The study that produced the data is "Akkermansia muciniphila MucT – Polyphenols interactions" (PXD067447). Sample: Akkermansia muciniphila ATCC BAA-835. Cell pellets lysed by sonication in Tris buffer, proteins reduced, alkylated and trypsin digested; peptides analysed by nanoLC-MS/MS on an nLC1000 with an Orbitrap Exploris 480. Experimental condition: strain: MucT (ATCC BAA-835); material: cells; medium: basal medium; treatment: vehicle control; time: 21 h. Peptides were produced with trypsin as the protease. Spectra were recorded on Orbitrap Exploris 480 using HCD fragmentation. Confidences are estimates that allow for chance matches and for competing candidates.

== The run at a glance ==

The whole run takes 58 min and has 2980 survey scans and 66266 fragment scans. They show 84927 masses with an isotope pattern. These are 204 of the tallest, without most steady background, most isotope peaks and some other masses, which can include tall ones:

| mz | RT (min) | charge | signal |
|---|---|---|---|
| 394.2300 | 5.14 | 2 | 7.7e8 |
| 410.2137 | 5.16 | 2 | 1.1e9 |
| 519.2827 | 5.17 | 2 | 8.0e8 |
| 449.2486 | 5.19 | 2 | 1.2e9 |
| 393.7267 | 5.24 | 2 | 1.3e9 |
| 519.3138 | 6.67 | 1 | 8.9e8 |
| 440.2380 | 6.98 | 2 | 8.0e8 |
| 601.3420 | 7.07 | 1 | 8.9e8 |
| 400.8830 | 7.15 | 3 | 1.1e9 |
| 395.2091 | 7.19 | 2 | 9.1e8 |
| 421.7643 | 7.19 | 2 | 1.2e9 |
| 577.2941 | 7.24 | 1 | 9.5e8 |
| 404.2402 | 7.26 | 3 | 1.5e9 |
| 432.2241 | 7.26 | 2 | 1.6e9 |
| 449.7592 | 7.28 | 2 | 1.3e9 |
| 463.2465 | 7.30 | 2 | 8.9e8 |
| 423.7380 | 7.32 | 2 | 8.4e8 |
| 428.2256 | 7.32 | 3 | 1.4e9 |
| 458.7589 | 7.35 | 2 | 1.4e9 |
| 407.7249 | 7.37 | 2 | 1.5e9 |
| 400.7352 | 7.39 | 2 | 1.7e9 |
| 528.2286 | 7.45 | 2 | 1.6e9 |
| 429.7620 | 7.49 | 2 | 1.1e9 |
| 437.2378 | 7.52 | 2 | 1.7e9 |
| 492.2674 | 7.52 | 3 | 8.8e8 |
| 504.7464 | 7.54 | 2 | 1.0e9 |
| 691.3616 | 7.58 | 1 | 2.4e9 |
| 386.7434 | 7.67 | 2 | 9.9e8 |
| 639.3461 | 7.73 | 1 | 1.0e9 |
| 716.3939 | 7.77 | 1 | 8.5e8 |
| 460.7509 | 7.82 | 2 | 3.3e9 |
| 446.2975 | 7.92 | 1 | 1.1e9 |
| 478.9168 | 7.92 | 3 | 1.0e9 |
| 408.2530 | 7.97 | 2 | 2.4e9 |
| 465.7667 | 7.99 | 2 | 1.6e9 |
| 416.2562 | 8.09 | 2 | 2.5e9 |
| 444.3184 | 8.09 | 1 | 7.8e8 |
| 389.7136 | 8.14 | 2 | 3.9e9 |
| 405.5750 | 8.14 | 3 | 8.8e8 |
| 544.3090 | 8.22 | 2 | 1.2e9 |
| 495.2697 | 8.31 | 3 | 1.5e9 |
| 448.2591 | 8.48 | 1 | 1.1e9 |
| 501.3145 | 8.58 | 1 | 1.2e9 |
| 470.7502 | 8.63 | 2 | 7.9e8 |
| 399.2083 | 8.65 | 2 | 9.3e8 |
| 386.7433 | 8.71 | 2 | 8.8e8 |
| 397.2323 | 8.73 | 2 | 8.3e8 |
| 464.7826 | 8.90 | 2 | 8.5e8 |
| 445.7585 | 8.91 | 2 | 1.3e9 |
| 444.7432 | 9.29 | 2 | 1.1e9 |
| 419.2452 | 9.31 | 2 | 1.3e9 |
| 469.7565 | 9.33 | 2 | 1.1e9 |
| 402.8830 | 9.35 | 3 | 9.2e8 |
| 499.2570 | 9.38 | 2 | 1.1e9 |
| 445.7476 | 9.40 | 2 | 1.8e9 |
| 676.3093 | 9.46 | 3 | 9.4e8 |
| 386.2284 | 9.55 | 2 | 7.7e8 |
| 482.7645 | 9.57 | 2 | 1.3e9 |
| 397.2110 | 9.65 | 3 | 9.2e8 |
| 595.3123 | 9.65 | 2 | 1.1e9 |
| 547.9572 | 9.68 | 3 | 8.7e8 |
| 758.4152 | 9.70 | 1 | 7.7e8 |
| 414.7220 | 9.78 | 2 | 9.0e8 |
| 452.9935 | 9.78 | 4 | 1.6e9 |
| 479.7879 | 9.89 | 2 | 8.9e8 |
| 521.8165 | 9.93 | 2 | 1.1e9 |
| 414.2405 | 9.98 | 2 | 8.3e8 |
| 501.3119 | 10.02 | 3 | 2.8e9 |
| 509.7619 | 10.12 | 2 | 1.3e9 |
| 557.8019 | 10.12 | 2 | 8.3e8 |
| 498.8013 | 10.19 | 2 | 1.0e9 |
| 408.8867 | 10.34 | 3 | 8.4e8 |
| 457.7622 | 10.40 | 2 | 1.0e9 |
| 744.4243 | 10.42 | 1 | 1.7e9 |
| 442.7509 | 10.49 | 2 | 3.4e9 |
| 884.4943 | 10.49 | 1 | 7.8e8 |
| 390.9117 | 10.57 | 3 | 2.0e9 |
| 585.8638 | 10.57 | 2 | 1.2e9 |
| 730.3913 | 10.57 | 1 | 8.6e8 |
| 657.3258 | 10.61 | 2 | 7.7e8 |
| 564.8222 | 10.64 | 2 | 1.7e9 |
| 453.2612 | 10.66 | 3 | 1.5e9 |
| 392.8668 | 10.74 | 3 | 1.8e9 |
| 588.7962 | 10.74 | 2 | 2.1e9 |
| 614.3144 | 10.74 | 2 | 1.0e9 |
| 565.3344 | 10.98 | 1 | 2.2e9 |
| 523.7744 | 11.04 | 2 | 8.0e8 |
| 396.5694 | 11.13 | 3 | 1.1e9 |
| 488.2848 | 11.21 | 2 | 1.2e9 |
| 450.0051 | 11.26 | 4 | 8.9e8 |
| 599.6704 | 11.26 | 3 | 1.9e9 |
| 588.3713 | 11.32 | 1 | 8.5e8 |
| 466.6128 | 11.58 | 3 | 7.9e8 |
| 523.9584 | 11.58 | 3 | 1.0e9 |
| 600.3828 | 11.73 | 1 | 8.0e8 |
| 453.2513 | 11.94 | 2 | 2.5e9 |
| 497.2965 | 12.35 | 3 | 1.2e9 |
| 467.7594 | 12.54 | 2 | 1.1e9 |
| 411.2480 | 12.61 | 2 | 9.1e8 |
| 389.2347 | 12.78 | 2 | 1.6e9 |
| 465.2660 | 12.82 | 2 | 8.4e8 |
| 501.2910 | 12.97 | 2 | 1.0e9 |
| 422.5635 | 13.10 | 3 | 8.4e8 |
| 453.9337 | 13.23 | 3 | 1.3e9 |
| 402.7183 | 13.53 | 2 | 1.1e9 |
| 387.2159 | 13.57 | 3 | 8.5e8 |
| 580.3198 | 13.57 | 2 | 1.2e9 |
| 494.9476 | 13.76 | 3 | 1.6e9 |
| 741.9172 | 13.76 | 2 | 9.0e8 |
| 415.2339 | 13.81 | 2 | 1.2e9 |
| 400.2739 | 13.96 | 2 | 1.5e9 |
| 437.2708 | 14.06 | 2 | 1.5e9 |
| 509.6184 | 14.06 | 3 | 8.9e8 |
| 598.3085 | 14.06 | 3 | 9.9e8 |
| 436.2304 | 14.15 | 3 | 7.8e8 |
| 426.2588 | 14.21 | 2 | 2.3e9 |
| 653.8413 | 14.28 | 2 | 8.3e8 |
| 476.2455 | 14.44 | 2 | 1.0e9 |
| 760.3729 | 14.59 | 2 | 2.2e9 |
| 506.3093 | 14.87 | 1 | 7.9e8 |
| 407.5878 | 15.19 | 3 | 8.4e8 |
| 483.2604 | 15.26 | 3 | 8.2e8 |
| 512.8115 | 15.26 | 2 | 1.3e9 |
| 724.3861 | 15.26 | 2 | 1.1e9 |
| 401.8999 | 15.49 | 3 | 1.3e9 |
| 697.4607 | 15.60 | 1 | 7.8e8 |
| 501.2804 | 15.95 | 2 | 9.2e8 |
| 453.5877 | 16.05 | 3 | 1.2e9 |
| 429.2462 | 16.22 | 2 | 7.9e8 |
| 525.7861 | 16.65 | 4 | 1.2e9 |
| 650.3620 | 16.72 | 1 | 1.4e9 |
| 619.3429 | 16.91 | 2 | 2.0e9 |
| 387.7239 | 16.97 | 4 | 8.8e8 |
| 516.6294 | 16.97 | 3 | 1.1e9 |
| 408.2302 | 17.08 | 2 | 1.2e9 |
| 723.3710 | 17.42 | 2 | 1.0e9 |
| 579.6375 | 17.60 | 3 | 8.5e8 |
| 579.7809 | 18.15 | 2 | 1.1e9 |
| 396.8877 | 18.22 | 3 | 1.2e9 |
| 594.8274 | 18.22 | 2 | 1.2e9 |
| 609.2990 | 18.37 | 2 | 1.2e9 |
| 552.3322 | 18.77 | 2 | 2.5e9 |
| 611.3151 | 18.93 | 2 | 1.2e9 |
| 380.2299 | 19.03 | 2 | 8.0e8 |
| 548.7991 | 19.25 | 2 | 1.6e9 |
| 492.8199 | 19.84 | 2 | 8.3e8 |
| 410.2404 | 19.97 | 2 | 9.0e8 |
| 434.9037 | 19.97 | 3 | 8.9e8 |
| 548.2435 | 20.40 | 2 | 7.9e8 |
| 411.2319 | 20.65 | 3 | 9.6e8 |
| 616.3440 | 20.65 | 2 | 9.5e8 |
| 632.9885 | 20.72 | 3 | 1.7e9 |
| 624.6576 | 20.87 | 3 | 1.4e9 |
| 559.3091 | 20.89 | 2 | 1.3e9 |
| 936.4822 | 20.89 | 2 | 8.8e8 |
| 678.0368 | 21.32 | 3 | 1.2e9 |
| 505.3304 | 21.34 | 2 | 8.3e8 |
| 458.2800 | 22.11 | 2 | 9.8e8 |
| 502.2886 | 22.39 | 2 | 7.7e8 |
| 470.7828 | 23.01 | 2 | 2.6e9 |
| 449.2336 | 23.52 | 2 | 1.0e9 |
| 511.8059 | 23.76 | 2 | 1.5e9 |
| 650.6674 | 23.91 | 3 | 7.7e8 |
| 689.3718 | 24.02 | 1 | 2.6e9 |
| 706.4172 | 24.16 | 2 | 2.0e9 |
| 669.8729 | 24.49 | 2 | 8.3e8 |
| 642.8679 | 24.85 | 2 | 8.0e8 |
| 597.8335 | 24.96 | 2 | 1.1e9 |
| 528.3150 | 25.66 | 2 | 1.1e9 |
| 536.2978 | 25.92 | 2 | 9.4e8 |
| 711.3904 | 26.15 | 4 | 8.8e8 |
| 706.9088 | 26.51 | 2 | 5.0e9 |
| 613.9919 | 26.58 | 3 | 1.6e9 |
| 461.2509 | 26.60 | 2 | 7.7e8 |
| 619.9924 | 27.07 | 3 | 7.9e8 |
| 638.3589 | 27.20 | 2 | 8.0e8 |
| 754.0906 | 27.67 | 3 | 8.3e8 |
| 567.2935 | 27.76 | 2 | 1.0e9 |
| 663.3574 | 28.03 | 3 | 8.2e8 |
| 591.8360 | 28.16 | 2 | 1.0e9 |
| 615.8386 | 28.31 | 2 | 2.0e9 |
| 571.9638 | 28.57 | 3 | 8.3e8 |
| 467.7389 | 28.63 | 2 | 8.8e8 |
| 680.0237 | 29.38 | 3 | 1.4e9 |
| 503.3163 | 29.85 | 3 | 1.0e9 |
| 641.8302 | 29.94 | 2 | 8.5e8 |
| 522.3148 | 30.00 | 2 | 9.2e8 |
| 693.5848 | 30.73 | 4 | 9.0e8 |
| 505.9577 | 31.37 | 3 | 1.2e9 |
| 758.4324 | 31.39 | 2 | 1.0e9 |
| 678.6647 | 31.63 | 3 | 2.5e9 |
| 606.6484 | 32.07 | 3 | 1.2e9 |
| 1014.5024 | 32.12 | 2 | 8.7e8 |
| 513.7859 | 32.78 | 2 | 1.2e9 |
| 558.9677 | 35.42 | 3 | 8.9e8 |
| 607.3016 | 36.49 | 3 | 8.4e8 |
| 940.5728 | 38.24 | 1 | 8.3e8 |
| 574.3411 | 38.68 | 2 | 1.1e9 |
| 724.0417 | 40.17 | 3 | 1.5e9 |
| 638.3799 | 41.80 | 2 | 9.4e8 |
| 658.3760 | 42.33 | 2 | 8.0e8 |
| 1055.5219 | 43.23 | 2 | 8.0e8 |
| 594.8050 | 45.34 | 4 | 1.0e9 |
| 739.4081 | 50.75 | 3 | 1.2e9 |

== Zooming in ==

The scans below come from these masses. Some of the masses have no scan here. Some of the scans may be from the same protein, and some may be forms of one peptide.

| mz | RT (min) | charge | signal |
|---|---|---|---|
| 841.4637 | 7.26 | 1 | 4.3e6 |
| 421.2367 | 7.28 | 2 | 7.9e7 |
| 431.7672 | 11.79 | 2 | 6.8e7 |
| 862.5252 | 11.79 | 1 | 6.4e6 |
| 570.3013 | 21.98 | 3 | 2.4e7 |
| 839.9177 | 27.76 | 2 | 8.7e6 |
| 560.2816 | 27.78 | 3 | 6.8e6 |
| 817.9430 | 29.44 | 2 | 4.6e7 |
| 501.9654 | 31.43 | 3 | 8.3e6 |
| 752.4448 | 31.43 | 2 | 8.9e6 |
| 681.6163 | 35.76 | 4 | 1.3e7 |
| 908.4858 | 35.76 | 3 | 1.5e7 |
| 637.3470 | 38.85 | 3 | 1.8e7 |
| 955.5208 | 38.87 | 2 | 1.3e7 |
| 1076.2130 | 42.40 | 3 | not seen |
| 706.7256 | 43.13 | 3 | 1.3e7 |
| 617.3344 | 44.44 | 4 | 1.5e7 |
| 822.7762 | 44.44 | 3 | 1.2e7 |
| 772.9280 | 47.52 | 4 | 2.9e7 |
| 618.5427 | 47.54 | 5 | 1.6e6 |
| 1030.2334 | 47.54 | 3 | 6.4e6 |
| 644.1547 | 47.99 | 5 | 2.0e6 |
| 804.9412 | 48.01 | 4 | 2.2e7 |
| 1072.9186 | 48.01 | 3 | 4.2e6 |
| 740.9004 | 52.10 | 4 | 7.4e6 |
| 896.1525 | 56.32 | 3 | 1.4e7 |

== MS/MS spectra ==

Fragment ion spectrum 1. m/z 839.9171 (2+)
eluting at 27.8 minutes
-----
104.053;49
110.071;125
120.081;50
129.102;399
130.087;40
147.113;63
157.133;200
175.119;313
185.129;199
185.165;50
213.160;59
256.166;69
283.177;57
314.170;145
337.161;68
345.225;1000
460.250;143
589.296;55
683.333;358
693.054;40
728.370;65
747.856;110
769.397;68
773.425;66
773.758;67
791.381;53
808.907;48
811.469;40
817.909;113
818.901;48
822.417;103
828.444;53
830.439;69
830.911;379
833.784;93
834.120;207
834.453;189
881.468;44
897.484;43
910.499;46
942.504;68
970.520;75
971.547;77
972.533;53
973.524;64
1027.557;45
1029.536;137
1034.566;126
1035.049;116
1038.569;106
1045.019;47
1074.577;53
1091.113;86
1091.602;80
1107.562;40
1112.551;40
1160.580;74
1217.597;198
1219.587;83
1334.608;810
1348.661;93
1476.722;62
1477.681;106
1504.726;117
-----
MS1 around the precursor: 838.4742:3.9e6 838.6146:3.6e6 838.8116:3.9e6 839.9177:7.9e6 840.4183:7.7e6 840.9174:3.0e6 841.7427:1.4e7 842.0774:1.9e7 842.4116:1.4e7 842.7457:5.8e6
Best hit: AIEMGMSTLREDGLR
Chance of being right: 90%
Peaks accounted for:
175.119 → y1
345.225 → y3
460.250 → y4
589.296 → y5
683.333 → y12^2+
747.856 → y13^2+
185.129 → b2
314.170 → b3
1219.587 → b11
1334.608 → b12
1504.726 → b14
728.370 → y6-17
942.504 → y8-17
1029.536 → y9-17
1160.580 → y10-17
1217.597 → y11-17
1477.681 → y13-17
157.133 → a2
1476.722 → a14
830.911 → parent-18^2+
104.053 → immonium M

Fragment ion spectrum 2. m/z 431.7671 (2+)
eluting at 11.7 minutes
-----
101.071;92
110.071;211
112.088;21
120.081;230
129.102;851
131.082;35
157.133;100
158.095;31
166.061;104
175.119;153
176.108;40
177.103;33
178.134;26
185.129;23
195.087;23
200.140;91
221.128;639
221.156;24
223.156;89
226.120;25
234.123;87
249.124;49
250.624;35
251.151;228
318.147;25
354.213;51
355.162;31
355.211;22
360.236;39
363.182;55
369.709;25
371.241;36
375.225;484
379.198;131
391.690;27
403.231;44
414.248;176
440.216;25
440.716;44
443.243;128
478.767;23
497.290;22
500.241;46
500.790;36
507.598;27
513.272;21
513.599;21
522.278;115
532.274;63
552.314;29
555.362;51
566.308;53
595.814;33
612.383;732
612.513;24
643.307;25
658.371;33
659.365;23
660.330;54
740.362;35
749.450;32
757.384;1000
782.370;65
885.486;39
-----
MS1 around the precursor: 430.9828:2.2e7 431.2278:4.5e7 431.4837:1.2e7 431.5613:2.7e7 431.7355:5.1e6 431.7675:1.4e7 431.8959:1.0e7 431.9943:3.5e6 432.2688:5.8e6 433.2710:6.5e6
Best hit: LHGALPVR
Chance of being right: 99%
Peaks accounted for:
175.119 → y1
371.241 → y3
555.362 → y5
612.383 → y6
749.450 → y7
375.225 → y7^2+
251.151 → b2
158.095 → y1-17
354.213 → y3-17
223.156 → a2
110.071 → immonium H
112.088 → immonium R-17
Looks chimeric with: TFSAKPQEVER [z=3] - b2 249.124, y3 403.231, y4 532.274, y5 660.330, y6 757.384, y7 885.486

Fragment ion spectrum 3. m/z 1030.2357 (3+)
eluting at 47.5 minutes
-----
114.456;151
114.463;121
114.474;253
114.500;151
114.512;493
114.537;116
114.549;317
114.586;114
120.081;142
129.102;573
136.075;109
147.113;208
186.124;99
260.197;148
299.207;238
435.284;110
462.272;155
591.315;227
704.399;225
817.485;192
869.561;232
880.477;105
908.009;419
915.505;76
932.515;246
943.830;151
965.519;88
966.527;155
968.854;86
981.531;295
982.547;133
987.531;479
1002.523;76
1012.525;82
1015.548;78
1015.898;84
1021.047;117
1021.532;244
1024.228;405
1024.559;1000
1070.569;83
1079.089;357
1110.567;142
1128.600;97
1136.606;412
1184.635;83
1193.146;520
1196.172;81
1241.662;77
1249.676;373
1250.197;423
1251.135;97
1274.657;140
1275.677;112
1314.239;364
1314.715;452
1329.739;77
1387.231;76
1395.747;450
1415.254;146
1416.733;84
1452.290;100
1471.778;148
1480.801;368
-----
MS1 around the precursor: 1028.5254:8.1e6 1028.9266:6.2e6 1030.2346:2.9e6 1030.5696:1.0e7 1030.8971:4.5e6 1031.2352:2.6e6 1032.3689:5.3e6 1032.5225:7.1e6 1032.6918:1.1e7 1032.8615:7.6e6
Best hit: KGIYELLDINDTLRDMITDRAPSVVLK
Chance of being right: 99%
Peaks accounted for:
147.113 → y1
260.197 → y2
869.561 → y8
435.284 → y8^2+
1329.739 → y12
908.009 → y16^2+
965.519 → y17^2+
1079.089 → y19^2+
1136.606 → y20^2+
1193.146 → y21^2+
1249.676 → y22^2+
1395.747 → y24^2+
1452.290 → y25^2+
1480.801 → y26^2+
987.531 → y26^3+
186.124 → b2
299.207 → b3
462.272 → b4
591.315 → b5
704.399 → b6
817.485 → b7
932.515 → b8
1274.657 → b11
880.477 → b15^2+
1002.523 → b17^2+
1110.567 → b19^2+
1415.254 → b25^2+
1471.778 → b26^2+
129.102 → y1-18
1070.569 → y19-17^2+
1184.635 → y21-17^2+
1387.231 → y24-17^2+
1024.228 → parent-18^3+
1024.559 → parent-17^3+
136.075 → immonium Y

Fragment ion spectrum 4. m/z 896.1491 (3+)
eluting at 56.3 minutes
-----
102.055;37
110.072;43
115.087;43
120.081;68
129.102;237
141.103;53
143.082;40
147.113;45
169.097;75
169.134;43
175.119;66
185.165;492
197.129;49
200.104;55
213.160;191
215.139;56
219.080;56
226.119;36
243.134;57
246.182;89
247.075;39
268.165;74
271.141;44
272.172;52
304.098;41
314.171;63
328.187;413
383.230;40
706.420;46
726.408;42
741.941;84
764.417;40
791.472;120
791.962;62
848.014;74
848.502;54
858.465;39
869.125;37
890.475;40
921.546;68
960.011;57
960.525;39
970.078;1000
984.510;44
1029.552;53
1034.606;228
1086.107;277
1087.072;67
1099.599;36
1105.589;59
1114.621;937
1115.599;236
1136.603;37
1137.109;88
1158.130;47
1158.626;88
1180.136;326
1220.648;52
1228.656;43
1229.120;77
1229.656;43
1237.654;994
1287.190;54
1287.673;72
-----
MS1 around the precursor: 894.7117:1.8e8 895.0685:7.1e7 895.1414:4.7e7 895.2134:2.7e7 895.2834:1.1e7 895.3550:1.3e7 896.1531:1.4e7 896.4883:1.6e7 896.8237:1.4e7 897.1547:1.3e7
Best hit: LVDMGCEPFLVAASLEGVLAQRLVR
Chance of being right: 90%
Peaks accounted for:
175.119 → y1
706.420 → y13^2+
741.941 → y14^2+
791.472 → y15^2+
848.014 → y16^2+
921.546 → y17^2+
970.078 → y18^2+
1034.606 → y19^2+
1086.107 → y20^2+
1114.621 → y21^2+
1180.136 → y22^2+
1237.654 → y23^2+
1287.190 → y24^2+
213.160 → b2
328.187 → b3
1105.589 → y21-18^2+
1228.656 → y23-18^2+
1229.120 → y23-17^2+
185.165 → a2
890.475 → parent-17^3+
115.087 → int AA-28
143.082 → int AA
200.104 → int AQ
215.139 → int LE-28
219.080 → int DM-28
243.134 → int LE
247.075 → int DM
304.098 → int DMG
102.055 → immonium E
120.081 → immonium F

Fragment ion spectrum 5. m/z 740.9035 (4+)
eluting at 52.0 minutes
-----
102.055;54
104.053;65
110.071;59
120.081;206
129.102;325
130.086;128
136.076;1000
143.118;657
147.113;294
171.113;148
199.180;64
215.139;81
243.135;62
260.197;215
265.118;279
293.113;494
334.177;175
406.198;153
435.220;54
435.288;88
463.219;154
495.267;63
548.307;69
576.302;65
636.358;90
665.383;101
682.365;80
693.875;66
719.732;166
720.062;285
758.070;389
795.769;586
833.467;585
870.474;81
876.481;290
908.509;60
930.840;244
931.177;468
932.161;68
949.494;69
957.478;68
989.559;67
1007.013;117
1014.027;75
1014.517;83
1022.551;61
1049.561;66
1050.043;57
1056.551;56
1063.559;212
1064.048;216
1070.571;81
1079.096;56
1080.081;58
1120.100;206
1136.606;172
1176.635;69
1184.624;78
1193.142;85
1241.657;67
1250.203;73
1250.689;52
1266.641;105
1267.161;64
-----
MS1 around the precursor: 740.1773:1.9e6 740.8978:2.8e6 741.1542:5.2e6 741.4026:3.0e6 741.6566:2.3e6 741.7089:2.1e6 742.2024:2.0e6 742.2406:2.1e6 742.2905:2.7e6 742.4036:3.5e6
Relative to scan 3, this peptide measures about 128.10 Da lighter. Shared peaks include scan 3's y1, y2, y8^2+, y19^2+, y20^2+ and y21^2+. Shifted by that mass: scan 3's b3 to 171.113 (b2 here), b4 to 334.177 (b3 here), b5 to 463.219 (b4 here), b6 to 576.302 (b5 here).
Best hit: GIYELLDINDTLRDMITDRAPSVVLK
Chance of being right: 90%
Peaks accounted for:
147.113 → y1
260.197 → y2
435.288 → y8^2+
665.383 → y12^2+
1022.551 → y18^2+
1079.096 → y19^2+
719.732 → y19^3+
1136.606 → y20^2+
758.070 → y20^3+
1193.142 → y21^2+
795.769 → y21^3+
833.467 → y22^3+
876.481 → y23^3+
930.840 → y24^3+
171.113 → b2
334.177 → b3
463.219 → b4
576.302 → b5
129.102 → y1-18
130.086 → y1-17
1014.027 → y18-17^2+
1070.571 → y19-17^2+
1184.624 → y21-17^2+
1014.517 → b9-17
143.118 → a2
548.307 → a5
215.139 → int TL
243.135 → int EL
265.118 → int YE-28
293.113 → int YE
406.198 → int IYE
102.055 → immonium E
104.053 → immonium M
136.076 → immonium Y
720.062 → y19^3+ iso1
931.177 → y24^3+ iso1

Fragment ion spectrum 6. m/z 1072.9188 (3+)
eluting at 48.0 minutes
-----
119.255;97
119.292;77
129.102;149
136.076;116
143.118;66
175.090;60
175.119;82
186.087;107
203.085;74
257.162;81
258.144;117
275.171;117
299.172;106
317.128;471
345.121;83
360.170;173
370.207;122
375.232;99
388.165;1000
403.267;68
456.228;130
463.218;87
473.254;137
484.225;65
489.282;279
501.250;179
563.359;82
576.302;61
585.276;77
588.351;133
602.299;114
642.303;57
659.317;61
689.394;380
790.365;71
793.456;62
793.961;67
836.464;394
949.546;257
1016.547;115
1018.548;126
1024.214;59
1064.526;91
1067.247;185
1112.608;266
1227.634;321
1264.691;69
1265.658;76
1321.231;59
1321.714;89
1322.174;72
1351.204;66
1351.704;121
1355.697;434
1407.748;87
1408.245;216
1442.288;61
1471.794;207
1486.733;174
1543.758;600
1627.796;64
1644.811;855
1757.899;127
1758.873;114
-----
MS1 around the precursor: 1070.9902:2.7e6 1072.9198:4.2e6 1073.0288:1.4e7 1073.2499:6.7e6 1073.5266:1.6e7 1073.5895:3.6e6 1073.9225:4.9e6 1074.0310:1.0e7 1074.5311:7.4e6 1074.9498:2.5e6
Against scan 5, the neutral mass is about 256.15 Da heavier. The peaks in common include that scan's b4 and b5. Moved by the same mass, divided by the ion's charge: scan 5's y1 to 403.267 (y3 here), y8^2+ to 563.359 (y10^2+ here), y12^2+ to 793.456 (y14^2+ here), y20^2+ to 1264.691 (y22^2+ here), y21^2+ to 1321.231 (y23^2+ here).
Best hit: GIYELLDINDTLRDMITDRAPSVVLKQK
Chance of being right: 90%
Peaks accounted for:
275.171 → y2
403.267 → y3
563.359 → y10^2+
793.456 → y14^2+
1264.691 → y22^2+
1321.231 → y23^2+
1442.288 → y25^2+
463.218 → b4
576.302 → b5
689.394 → b6
1351.204 → b24^2+
1407.748 → b25^2+
1471.794 → b26^2+
129.102 → y1-18
257.162 → y2-18
258.144 → y2-17
143.118 → a2
1067.247 → parent-17^3+
136.076 → immonium Y
793.961 → y14^2+ iso1
1351.704 → b24^2+ iso1
1408.245 → b25^2+ iso1
Looks chimeric with: AMNAITGMQDYLFTVNSIR [z=2] - y1 175.119, b2 203.085, b3 317.128, b4 388.165, y4 489.282, b5 501.250, y5 588.351, b6 602.299, b7 659.317, b8 790.365, y7 836.464, y8 949.546, y9 1112.608, y10 1227.634, y11 1355.697, y12 1486.733, y13 1543.758, y14 1644.811, y15 1757.899

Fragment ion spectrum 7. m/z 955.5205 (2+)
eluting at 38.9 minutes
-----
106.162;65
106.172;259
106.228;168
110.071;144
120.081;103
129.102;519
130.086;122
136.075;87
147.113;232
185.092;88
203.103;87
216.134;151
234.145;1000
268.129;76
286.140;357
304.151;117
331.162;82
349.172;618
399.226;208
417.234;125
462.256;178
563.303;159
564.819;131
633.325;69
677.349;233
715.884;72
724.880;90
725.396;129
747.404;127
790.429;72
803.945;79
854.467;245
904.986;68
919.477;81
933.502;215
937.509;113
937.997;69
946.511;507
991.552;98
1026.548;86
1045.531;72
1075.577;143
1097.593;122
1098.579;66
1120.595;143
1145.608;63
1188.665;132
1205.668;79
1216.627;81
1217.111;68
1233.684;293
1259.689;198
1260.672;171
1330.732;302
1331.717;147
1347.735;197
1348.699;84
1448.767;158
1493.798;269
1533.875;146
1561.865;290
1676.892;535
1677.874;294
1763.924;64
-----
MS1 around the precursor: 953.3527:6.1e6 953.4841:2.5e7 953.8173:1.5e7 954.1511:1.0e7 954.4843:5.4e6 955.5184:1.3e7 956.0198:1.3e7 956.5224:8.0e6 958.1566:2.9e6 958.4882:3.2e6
Best hit: TTTLYAALREINTIDSK
Chance of being right: 99%
Peaks accounted for:
147.113 → y1
234.145 → y2
349.172 → y3
462.256 → y4
563.303 → y5
677.349 → y6
790.429 → y7
919.477 → y8
1075.577 → y9
1188.665 → y10
1259.689 → y11
1330.732 → y12
1493.798 → y13
747.404 → y13^2+
803.945 → y14^2+
854.467 → y15^2+
904.986 → y16^2+
203.103 → b2
304.151 → b3
417.234 → b4
991.552 → b9
1120.595 → b10
1233.684 → b11
1347.735 → b12
1448.767 → b13
724.880 → b13^2+
1561.865 → b14
1676.892 → b15
1763.924 → b16
129.102 → y1-18
130.086 → y1-17
216.134 → y2-18
331.162 → y3-18
185.092 → b2-18
286.140 → b3-18
399.226 → b4-18
633.325 → b6-18
715.884 → b13-18^2+
946.511 → parent-18^2+
136.075 → immonium Y

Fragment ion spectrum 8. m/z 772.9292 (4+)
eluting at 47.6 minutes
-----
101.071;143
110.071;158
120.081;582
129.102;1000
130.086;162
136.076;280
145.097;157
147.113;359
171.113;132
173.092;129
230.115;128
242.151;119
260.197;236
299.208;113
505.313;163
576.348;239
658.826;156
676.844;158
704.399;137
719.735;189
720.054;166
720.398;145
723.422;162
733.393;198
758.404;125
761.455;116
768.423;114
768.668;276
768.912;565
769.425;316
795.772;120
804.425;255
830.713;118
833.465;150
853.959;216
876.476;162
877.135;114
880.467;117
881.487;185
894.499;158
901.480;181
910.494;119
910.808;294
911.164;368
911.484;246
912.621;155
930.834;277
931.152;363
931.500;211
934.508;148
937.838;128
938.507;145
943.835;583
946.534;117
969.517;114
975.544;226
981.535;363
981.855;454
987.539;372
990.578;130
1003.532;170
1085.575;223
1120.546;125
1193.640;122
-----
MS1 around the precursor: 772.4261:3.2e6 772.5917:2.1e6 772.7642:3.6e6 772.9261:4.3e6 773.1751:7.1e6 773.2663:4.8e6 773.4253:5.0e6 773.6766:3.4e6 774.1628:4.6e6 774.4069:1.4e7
Same neutral mass as scan 3, in a different charge state and at about the same time. Recurring here: that scan's b3, b6, b15^2+, y1, y2 and y26^3+.
Best hit: KGIYELLDINDTLRDMITDRAPSVVLK
Chance of being right: 90%
Peaks accounted for:
147.113 → y1
260.197 → y2
719.735 → y19^3+
795.772 → y21^3+
833.465 → y22^3+
876.476 → y23^3+
930.834 → y24^3+
987.539 → y26^3+
299.208 → b3
704.399 → b6
880.467 → b15^2+
910.808 → b24^3+
943.835 → b25^3+
981.535 → b26^3+
129.102 → y1-18
130.086 → y1-17
768.423 → parent-18^4+
768.668 → parent-17^4+
136.076 → immonium Y
768.912 → parent-17^4+ iso1

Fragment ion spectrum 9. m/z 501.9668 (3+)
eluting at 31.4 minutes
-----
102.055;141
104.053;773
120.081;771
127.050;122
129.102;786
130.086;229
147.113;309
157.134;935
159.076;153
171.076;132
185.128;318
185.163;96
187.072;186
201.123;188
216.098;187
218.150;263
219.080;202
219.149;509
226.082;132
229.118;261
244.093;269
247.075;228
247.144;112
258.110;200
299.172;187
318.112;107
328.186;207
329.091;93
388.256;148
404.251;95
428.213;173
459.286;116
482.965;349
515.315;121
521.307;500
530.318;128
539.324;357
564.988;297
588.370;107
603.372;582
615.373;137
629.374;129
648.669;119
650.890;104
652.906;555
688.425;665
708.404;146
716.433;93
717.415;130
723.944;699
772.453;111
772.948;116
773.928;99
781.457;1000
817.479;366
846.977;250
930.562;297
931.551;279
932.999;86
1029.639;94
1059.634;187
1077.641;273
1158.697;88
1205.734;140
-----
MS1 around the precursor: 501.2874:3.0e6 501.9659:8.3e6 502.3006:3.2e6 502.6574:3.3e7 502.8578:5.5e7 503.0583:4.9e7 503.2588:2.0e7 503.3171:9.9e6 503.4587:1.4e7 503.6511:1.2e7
Best hit: FVDLVITQAIKEK
Chance of being right: 99%
Peaks accounted for:
147.113 → y1
404.251 → y3
588.370 → y5
716.433 → y6
817.479 → y7
930.562 → y8
1029.639 → y9
515.315 → y9^2+
629.374 → y11^2+
247.144 → b2
129.102 → y1-18
130.086 → y1-17
219.149 → a2
102.055 → immonium E
120.081 → immonium F
Looks chimeric with: ALNECNGDMDAAVKYLREKGIAK [z=5] - b2 185.128, y2 218.150, b3 299.172, y4 388.256, b4 428.213, y9 1077.641, y10 1205.734

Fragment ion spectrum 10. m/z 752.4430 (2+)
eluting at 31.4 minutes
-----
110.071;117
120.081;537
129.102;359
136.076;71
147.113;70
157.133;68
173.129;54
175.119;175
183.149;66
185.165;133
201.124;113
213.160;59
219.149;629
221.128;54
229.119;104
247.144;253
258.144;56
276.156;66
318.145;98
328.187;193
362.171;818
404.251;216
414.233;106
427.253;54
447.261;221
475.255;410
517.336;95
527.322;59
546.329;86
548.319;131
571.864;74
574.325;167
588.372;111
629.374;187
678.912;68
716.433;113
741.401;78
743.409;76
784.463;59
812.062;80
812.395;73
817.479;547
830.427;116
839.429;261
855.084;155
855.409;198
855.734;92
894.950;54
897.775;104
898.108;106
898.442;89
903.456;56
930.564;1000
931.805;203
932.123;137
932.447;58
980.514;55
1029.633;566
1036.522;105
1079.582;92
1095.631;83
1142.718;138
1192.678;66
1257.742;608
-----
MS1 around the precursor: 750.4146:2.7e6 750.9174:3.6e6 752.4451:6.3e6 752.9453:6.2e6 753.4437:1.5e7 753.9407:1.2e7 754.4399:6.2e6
The same neutral mass as scan 9, in a different charge state and at about the same time. The peaks in common include scan 9's y1, y3, y5, y6, y7, y8, y9 and y11^2+.
Best hit: FVDLVITQAIKEK
Chance of being right: 99%
Peaks accounted for:
147.113 → y1
276.156 → y2
404.251 → y3
517.336 → y4
588.372 → y5
716.433 → y6
817.479 → y7
930.564 → y8
1029.633 → y9
1142.718 → y10
571.864 → y10^2+
1257.742 → y11
629.374 → y11^2+
678.912 → y12^2+
247.144 → b2
362.171 → b3
475.255 → b4
574.325 → b5
129.102 → y1-18
258.144 → y2-18
219.149 → a2
447.261 → a4
546.329 → a5
185.165 → int LV-28
201.124 → int DL-28
213.160 → int LV
229.119 → int DL
328.187 → int VDL
414.233 → int ITQA
427.253 → int VDLV
120.081 → immonium F

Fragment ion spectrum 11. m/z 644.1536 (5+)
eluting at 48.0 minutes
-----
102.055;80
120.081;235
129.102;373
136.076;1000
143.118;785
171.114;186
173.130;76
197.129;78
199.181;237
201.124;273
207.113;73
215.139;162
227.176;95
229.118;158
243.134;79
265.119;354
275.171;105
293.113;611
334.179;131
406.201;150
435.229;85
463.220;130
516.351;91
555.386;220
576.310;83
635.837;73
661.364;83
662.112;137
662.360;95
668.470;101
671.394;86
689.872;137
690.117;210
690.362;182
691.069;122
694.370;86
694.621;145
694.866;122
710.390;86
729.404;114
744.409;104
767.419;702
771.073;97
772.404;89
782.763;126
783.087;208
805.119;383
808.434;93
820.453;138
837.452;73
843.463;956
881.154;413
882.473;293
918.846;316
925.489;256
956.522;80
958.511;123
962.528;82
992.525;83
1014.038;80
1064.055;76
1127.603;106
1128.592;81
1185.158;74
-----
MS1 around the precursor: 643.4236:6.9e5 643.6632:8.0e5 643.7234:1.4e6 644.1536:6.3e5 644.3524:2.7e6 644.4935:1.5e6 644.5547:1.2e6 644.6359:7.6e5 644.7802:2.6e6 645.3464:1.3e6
Same neutral mass as scan 6, at another charge and at about the same time. Recurring here: scan 6's b4, b5 and y2.
Best hit: GIYELLDINDTLRDMITDRAPSVVLKQK
Chance of being right: 90%
Peaks accounted for:
275.171 → y2
516.351 → y4
671.394 → y12^2+
691.069 → y18^3+
729.404 → y19^3+
767.419 → y20^3+
805.119 → y21^3+
843.463 → y22^3+
881.154 → y23^3+
918.846 → y24^3+
171.114 → b2
334.179 → b3
463.220 → b4
576.310 → b5
129.102 → y1-18
143.118 → a2
197.129 → int TL-18
199.181 → int LL-28
201.124 → int LD-28
215.139 → int TL
227.176 → int LL
229.118 → int LD
243.134 → int EL
265.119 → int YE-28
293.113 → int YE
406.201 → int IYE
102.055 → immonium E
136.076 → immonium Y

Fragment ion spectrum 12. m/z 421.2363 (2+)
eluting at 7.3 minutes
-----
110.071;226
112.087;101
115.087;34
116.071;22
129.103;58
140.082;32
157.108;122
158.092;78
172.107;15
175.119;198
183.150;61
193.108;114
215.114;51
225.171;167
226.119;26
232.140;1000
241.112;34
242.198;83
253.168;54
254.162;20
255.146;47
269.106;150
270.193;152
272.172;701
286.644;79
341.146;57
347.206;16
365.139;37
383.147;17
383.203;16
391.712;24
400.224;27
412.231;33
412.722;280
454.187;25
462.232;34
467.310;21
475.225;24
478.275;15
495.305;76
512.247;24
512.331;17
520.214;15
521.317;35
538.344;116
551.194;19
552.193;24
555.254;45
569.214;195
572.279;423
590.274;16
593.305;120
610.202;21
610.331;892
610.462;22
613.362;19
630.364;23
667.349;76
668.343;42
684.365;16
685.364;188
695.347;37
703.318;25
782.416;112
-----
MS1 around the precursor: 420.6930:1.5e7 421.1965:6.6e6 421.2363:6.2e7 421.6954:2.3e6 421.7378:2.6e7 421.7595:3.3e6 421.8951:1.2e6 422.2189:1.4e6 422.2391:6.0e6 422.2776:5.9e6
Best hit: RIPQDGR
Chance of being right: 99%
Peaks accounted for:
175.119 → y1
232.140 → y2
475.225 → y4
572.279 → y5
286.644 → y5^2+
685.364 → y6
270.193 → b2
495.305 → b4
610.331 → b5
667.349 → b6
157.108 → y1-18
158.092 → y1-17
215.114 → y2-17
555.254 → y5-17
668.343 → y6-17
253.168 → b2-17
478.275 → b4-17
593.305 → b5-17
242.198 → a2
467.310 → a4
412.231 → parent-18^2+
412.722 → parent-17^2+
226.119 → int PQ
341.146 → int PQD
112.087 → immonium R-17
Looks chimeric with: HMNADPR [z=2] - b2 269.106, y2 272.172, b3 383.147, b4 454.187, b5 569.214, y6 703.318

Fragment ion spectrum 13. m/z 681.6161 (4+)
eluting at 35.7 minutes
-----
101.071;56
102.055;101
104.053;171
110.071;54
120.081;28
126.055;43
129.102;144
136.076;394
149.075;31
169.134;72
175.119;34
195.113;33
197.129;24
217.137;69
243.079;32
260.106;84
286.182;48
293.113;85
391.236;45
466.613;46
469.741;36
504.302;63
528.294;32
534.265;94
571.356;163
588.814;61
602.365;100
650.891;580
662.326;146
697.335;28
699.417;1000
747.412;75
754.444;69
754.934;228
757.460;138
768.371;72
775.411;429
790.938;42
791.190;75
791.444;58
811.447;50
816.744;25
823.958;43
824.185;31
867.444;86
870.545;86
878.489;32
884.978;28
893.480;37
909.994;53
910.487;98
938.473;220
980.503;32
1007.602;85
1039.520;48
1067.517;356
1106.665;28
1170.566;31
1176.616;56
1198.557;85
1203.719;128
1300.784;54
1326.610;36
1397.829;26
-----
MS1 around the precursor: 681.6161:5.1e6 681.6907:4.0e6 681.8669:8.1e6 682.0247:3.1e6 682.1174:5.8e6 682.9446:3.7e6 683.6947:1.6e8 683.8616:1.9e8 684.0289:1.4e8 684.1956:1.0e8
Best hit: YRVDGALYEMQPPPVHLSVPVISR
Chance of being right: 99%
Peaks accounted for:
175.119 → y1
571.356 → y5
286.182 → y5^2+
757.460 → y7
870.545 → y8
1007.602 → y9
504.302 → y9^2+
1106.665 → y10
1203.719 → y11
602.365 → y11^2+
1300.784 → y12
650.891 → y12^2+
1397.829 → y13
699.417 → y13^2+
466.613 → y13^3+
893.480 → y16^2+
534.265 → b4
662.326 → b6
775.411 → b7
938.473 → b8
469.741 → b8^2+
1067.517 → b9
1198.557 → b10
1326.610 → b11
754.444 → y14-18^2+
754.934 → y14-17^2+
884.978 → y16-17^2+
747.412 → a7
1039.520 → a9
1170.566 → a10
169.134 → int PV-28
195.113 → int PP
197.129 → int PV
260.106 → int MQ
293.113 → int YE
391.236 → int PPPV
528.294 → int PPPVH
101.071 → immonium Q
102.055 → immonium E
104.053 → immonium M
110.071 → immonium H
136.076 → immonium Y

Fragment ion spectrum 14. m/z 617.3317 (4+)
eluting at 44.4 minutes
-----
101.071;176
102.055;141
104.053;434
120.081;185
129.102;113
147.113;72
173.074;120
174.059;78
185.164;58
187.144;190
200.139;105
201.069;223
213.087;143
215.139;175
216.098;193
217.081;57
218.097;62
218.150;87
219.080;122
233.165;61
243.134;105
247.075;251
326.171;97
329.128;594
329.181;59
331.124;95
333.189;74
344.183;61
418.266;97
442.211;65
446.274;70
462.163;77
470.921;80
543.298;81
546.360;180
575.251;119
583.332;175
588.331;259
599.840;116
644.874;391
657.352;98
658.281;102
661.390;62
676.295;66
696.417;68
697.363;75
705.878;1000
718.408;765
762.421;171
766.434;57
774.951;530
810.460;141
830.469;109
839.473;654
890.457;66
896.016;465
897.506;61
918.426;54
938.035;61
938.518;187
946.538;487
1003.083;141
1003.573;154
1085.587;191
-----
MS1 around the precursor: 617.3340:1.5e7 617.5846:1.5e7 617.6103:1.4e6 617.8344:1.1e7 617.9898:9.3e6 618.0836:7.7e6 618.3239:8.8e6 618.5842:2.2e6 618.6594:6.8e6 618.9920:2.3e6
Best hit: MDTNLTLELFIGRGMIDKSLAK
Chance of being right: 99%
Peaks accounted for:
147.113 → y1
218.150 → y2
418.266 → y4
546.360 → y5
661.390 → y6
588.331 → y11^2+
644.874 → y12^2+
718.408 → y13^2+
774.951 → y14^2+
839.473 → y15^2+
896.016 → y16^2+
946.538 → y17^2+
1003.083 → y18^2+
247.075 → b2
462.163 → b4
575.251 → b5
676.295 → b6
918.426 → b8
129.102 → y1-18
200.139 → y2-18
766.434 → y14-17^2+
830.469 → y15-18^2+
938.035 → y17-17^2+
658.281 → b6-18
219.080 → a2
187.144 → int LT-28
215.139 → int LT
216.098 → int TN
217.081 → int DT
243.134 → int LE
326.171 → int TLE-18
329.181 → int TNL
331.124 → int DTN
344.183 → int TLE
102.055 → immonium E
104.053 → immonium M
120.081 → immonium F

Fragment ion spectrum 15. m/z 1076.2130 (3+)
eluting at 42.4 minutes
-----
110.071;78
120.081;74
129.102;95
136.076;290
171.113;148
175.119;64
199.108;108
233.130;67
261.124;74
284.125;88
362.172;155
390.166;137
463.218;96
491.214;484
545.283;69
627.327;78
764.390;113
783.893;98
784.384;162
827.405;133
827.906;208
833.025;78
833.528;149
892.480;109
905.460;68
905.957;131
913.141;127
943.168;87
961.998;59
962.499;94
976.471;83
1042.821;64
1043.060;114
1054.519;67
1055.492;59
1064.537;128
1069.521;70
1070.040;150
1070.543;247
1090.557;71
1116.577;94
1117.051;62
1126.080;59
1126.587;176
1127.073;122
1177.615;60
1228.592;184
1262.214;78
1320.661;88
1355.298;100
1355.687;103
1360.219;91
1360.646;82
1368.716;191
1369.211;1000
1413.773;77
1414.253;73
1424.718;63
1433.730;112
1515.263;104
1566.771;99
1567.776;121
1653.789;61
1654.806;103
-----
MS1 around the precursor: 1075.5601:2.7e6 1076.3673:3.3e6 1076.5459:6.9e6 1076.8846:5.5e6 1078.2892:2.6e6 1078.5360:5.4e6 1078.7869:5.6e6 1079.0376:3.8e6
Best hit: TPYEPSSTILSQLGVSPYELGDKHFFTGR
Chance of being right: 99%
Peaks accounted for:
175.119 → y1
627.327 → y5
764.390 → y6
892.480 → y7
1064.537 → y9
1177.615 → y10
1566.771 → y13
783.893 → y13^2+
1653.789 → y14
827.405 → y14^2+
905.460 → y16^2+
961.998 → y17^2+
1069.521 → y19^2+
1126.080 → y20^2+
1368.716 → y25^2+
199.108 → b2
362.172 → b3
491.214 → b4
976.471 → b9
1424.718 → y26-17^2+
171.113 → a2
463.218 → a4
1070.543 → parent-17^3+
390.166 → int PYE
110.071 → immonium H
120.081 → immonium F
136.076 → immonium Y
827.906 → y14^2+ iso1
905.957 → y16^2+ iso1
962.499 → y17^2+ iso1
1567.776 → y13 iso1
1654.806 → y14 iso1

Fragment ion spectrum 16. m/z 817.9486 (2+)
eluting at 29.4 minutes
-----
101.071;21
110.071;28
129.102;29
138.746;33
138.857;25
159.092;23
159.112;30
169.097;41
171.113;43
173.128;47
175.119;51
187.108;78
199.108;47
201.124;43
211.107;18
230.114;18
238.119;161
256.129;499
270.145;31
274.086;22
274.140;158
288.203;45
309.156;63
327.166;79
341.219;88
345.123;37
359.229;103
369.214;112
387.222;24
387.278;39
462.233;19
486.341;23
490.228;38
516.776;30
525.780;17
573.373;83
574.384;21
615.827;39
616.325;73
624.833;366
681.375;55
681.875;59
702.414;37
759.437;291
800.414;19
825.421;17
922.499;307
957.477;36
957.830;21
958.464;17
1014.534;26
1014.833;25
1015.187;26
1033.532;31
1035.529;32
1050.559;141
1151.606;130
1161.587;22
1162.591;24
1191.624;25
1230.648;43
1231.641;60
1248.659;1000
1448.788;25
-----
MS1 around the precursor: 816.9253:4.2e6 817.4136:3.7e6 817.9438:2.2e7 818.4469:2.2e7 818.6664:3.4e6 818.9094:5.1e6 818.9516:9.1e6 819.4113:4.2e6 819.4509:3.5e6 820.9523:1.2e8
Best hit: VSSLPTQYGESVVLR
Chance of being right: 90%
Peaks accounted for:
175.119 → y1
288.203 → y2
486.341 → y4
573.373 → y5
702.414 → y6
759.437 → y7
922.499 → y8
1050.559 → y9
525.780 → y9^2+
1151.606 → y10
1248.659 → y11
624.833 → y11^2+
681.375 → y12^2+
187.108 → b2
274.140 → b3
387.222 → b4
1033.532 → y9-17
516.776 → y9-18^2+
1230.648 → y11-18
1231.641 → y11-17
615.827 → y11-18^2+
616.325 → y11-17^2+
169.097 → b2-18
256.129 → b3-18
369.214 → b4-18
159.112 → a2
359.229 → a4
171.113 → int PT-28
173.128 → int SL-28
199.108 → int PT
201.124 → int SL
230.114 → int TQ
309.156 → int PTQ-18
327.166 → int PTQ
490.228 → int PTQY
101.071 → immonium Q
681.875 → y12^2+ iso1

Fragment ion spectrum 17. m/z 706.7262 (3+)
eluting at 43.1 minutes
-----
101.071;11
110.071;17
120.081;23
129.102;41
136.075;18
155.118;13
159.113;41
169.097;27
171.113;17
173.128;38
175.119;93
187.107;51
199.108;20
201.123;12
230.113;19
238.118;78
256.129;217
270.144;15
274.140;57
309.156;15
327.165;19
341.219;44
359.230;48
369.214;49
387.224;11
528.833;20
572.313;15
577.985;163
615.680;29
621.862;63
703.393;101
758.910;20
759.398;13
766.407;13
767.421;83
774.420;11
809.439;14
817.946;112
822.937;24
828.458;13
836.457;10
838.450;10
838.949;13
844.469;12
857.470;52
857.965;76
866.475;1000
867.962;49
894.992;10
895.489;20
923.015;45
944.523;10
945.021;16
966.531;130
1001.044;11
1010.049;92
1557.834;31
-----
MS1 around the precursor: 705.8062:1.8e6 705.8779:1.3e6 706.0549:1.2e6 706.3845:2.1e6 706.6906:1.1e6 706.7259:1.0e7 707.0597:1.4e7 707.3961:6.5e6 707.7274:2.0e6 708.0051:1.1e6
Against scan 16, the neutral mass is about 483.27 Da heavier. Shared peaks include scan 16's b2, b3, b4 and y1. Moved by the same mass, divided by the ion's charge: scan 16's y9^2+ to 767.421 (y13^2+ here), y11^2+ to 866.475 (y15^2+ here), y12^2+ to 923.015 (y16^2+ here).
Best hit: VSSLPTQYGESVVLRVLDR
Chance of being right: 99%
Peaks accounted for:
175.119 → y1
528.833 → y9^2+
621.862 → y11^2+
703.393 → y12^2+
767.421 → y13^2+
817.946 → y14^2+
866.475 → y15^2+
923.015 → y16^2+
615.680 → y16^3+
966.531 → y17^2+
1010.049 → y18^2+
187.107 → b2
274.140 → b3
387.224 → b4
758.910 → y13-17^2+
809.439 → y14-17^2+
857.470 → y15-18^2+
857.965 → y15-17^2+
1001.044 → y18-18^2+
169.097 → b2-18
256.129 → b3-18
369.214 → b4-18
159.113 → a2
359.230 → a4
171.113 → int PT-28
173.128 → int SL-28
199.108 → int PT
201.123 → int SL
230.113 → int TQ
309.156 → int PTQ-18
327.165 → int PTQ
101.071 → immonium Q
136.075 → immonium Y

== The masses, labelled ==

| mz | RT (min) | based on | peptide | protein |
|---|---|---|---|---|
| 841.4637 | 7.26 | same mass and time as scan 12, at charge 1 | RIPQDGR | Type II secretion system protein E (B2ULL8) |
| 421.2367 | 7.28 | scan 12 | RIPQDGR | Type II secretion system protein E (B2ULL8) |
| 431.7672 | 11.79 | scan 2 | LHGALPVR | Type II secretion system protein E (B2ULL8) |
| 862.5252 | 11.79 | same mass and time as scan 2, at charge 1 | LHGALPVR | Type II secretion system protein E (B2ULL8) |
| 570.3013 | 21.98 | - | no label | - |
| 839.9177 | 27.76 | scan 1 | AIEMGMSTLREDGLR | Type II secretion system protein E (B2ULL8) |
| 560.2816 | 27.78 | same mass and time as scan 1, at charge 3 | AIEMGMSTLREDGLR | Type II secretion system protein E (B2ULL8) |
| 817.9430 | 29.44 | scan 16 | VSSLPTQYGESVVLR | Type II secretion system protein E (B2ULL8) |
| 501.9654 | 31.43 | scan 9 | FVDLVITQAIKEK | Type II secretion system protein E (B2ULL8) |
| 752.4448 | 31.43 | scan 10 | FVDLVITQAIKEK | Type II secretion system protein E (B2ULL8) |
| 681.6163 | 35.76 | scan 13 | YRVDGALYEMQPPPVHLSVPVISR | Type II secretion system protein E (B2ULL8) |
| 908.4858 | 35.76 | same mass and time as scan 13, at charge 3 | YRVDGALYEMQPPPVHLSVPVISR | Type II secretion system protein E (B2ULL8) |
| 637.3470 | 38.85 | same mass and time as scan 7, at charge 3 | TTTLYAALREINTIDSK | Type II secretion system protein E (B2ULL8) |
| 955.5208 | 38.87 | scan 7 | TTTLYAALREINTIDSK | Type II secretion system protein E (B2ULL8) |
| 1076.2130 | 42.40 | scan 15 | TPYEPSSTILSQLGVSPYELGDKHFFTGR | Type II secretion system protein E (B2ULL8) |
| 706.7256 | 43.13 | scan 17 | VSSLPTQYGESVVLRVLDR | Type II secretion system protein E (B2ULL8) |
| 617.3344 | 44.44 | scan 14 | MDTNLTLELFIGRGMIDKSLAK | Type II secretion system protein E (B2ULL8) |
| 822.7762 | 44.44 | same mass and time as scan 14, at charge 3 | MDTNLTLELFIGRGMIDKSLAK | Type II secretion system protein E (B2ULL8) |
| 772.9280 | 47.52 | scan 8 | KGIYELLDINDTLRDMITDRAPSVVLK | Type II secretion system protein E (B2ULL8) |
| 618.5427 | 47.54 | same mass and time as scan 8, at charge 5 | KGIYELLDINDTLRDMITDRAPSVVLK | Type II secretion system protein E (B2ULL8) |
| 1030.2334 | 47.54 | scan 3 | KGIYELLDINDTLRDMITDRAPSVVLK | Type II secretion system protein E (B2ULL8) |
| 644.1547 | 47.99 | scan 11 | GIYELLDINDTLRDMITDRAPSVVLKQK | Type II secretion system protein E (B2ULL8) |
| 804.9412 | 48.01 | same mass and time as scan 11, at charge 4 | GIYELLDINDTLRDMITDRAPSVVLKQK | Type II secretion system protein E (B2ULL8) |
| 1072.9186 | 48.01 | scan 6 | GIYELLDINDTLRDMITDRAPSVVLKQK | Type II secretion system protein E (B2ULL8) |
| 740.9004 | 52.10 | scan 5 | GIYELLDINDTLRDMITDRAPSVVLK | Type II secretion system protein E (B2ULL8) |
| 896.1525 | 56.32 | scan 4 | LVDMGCEPFLVAASLEGVLAQRLVR | Type II secretion system protein E (B2ULL8) |

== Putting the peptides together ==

- Scans 1, 2, 3, 4, 5, 6, 7, 8, 9, 10, 11, 12, 13, 14, 15, 16 and 17: 14 peptides of Type II secretion system protein E (Amuc_1585, B2ULL8). These scans cover residues 1-22, 86-93, 175-187, 204-227, 240-246, 260-278, 320-336, 419-443, 451-479 and 493-536 of its 552 residues.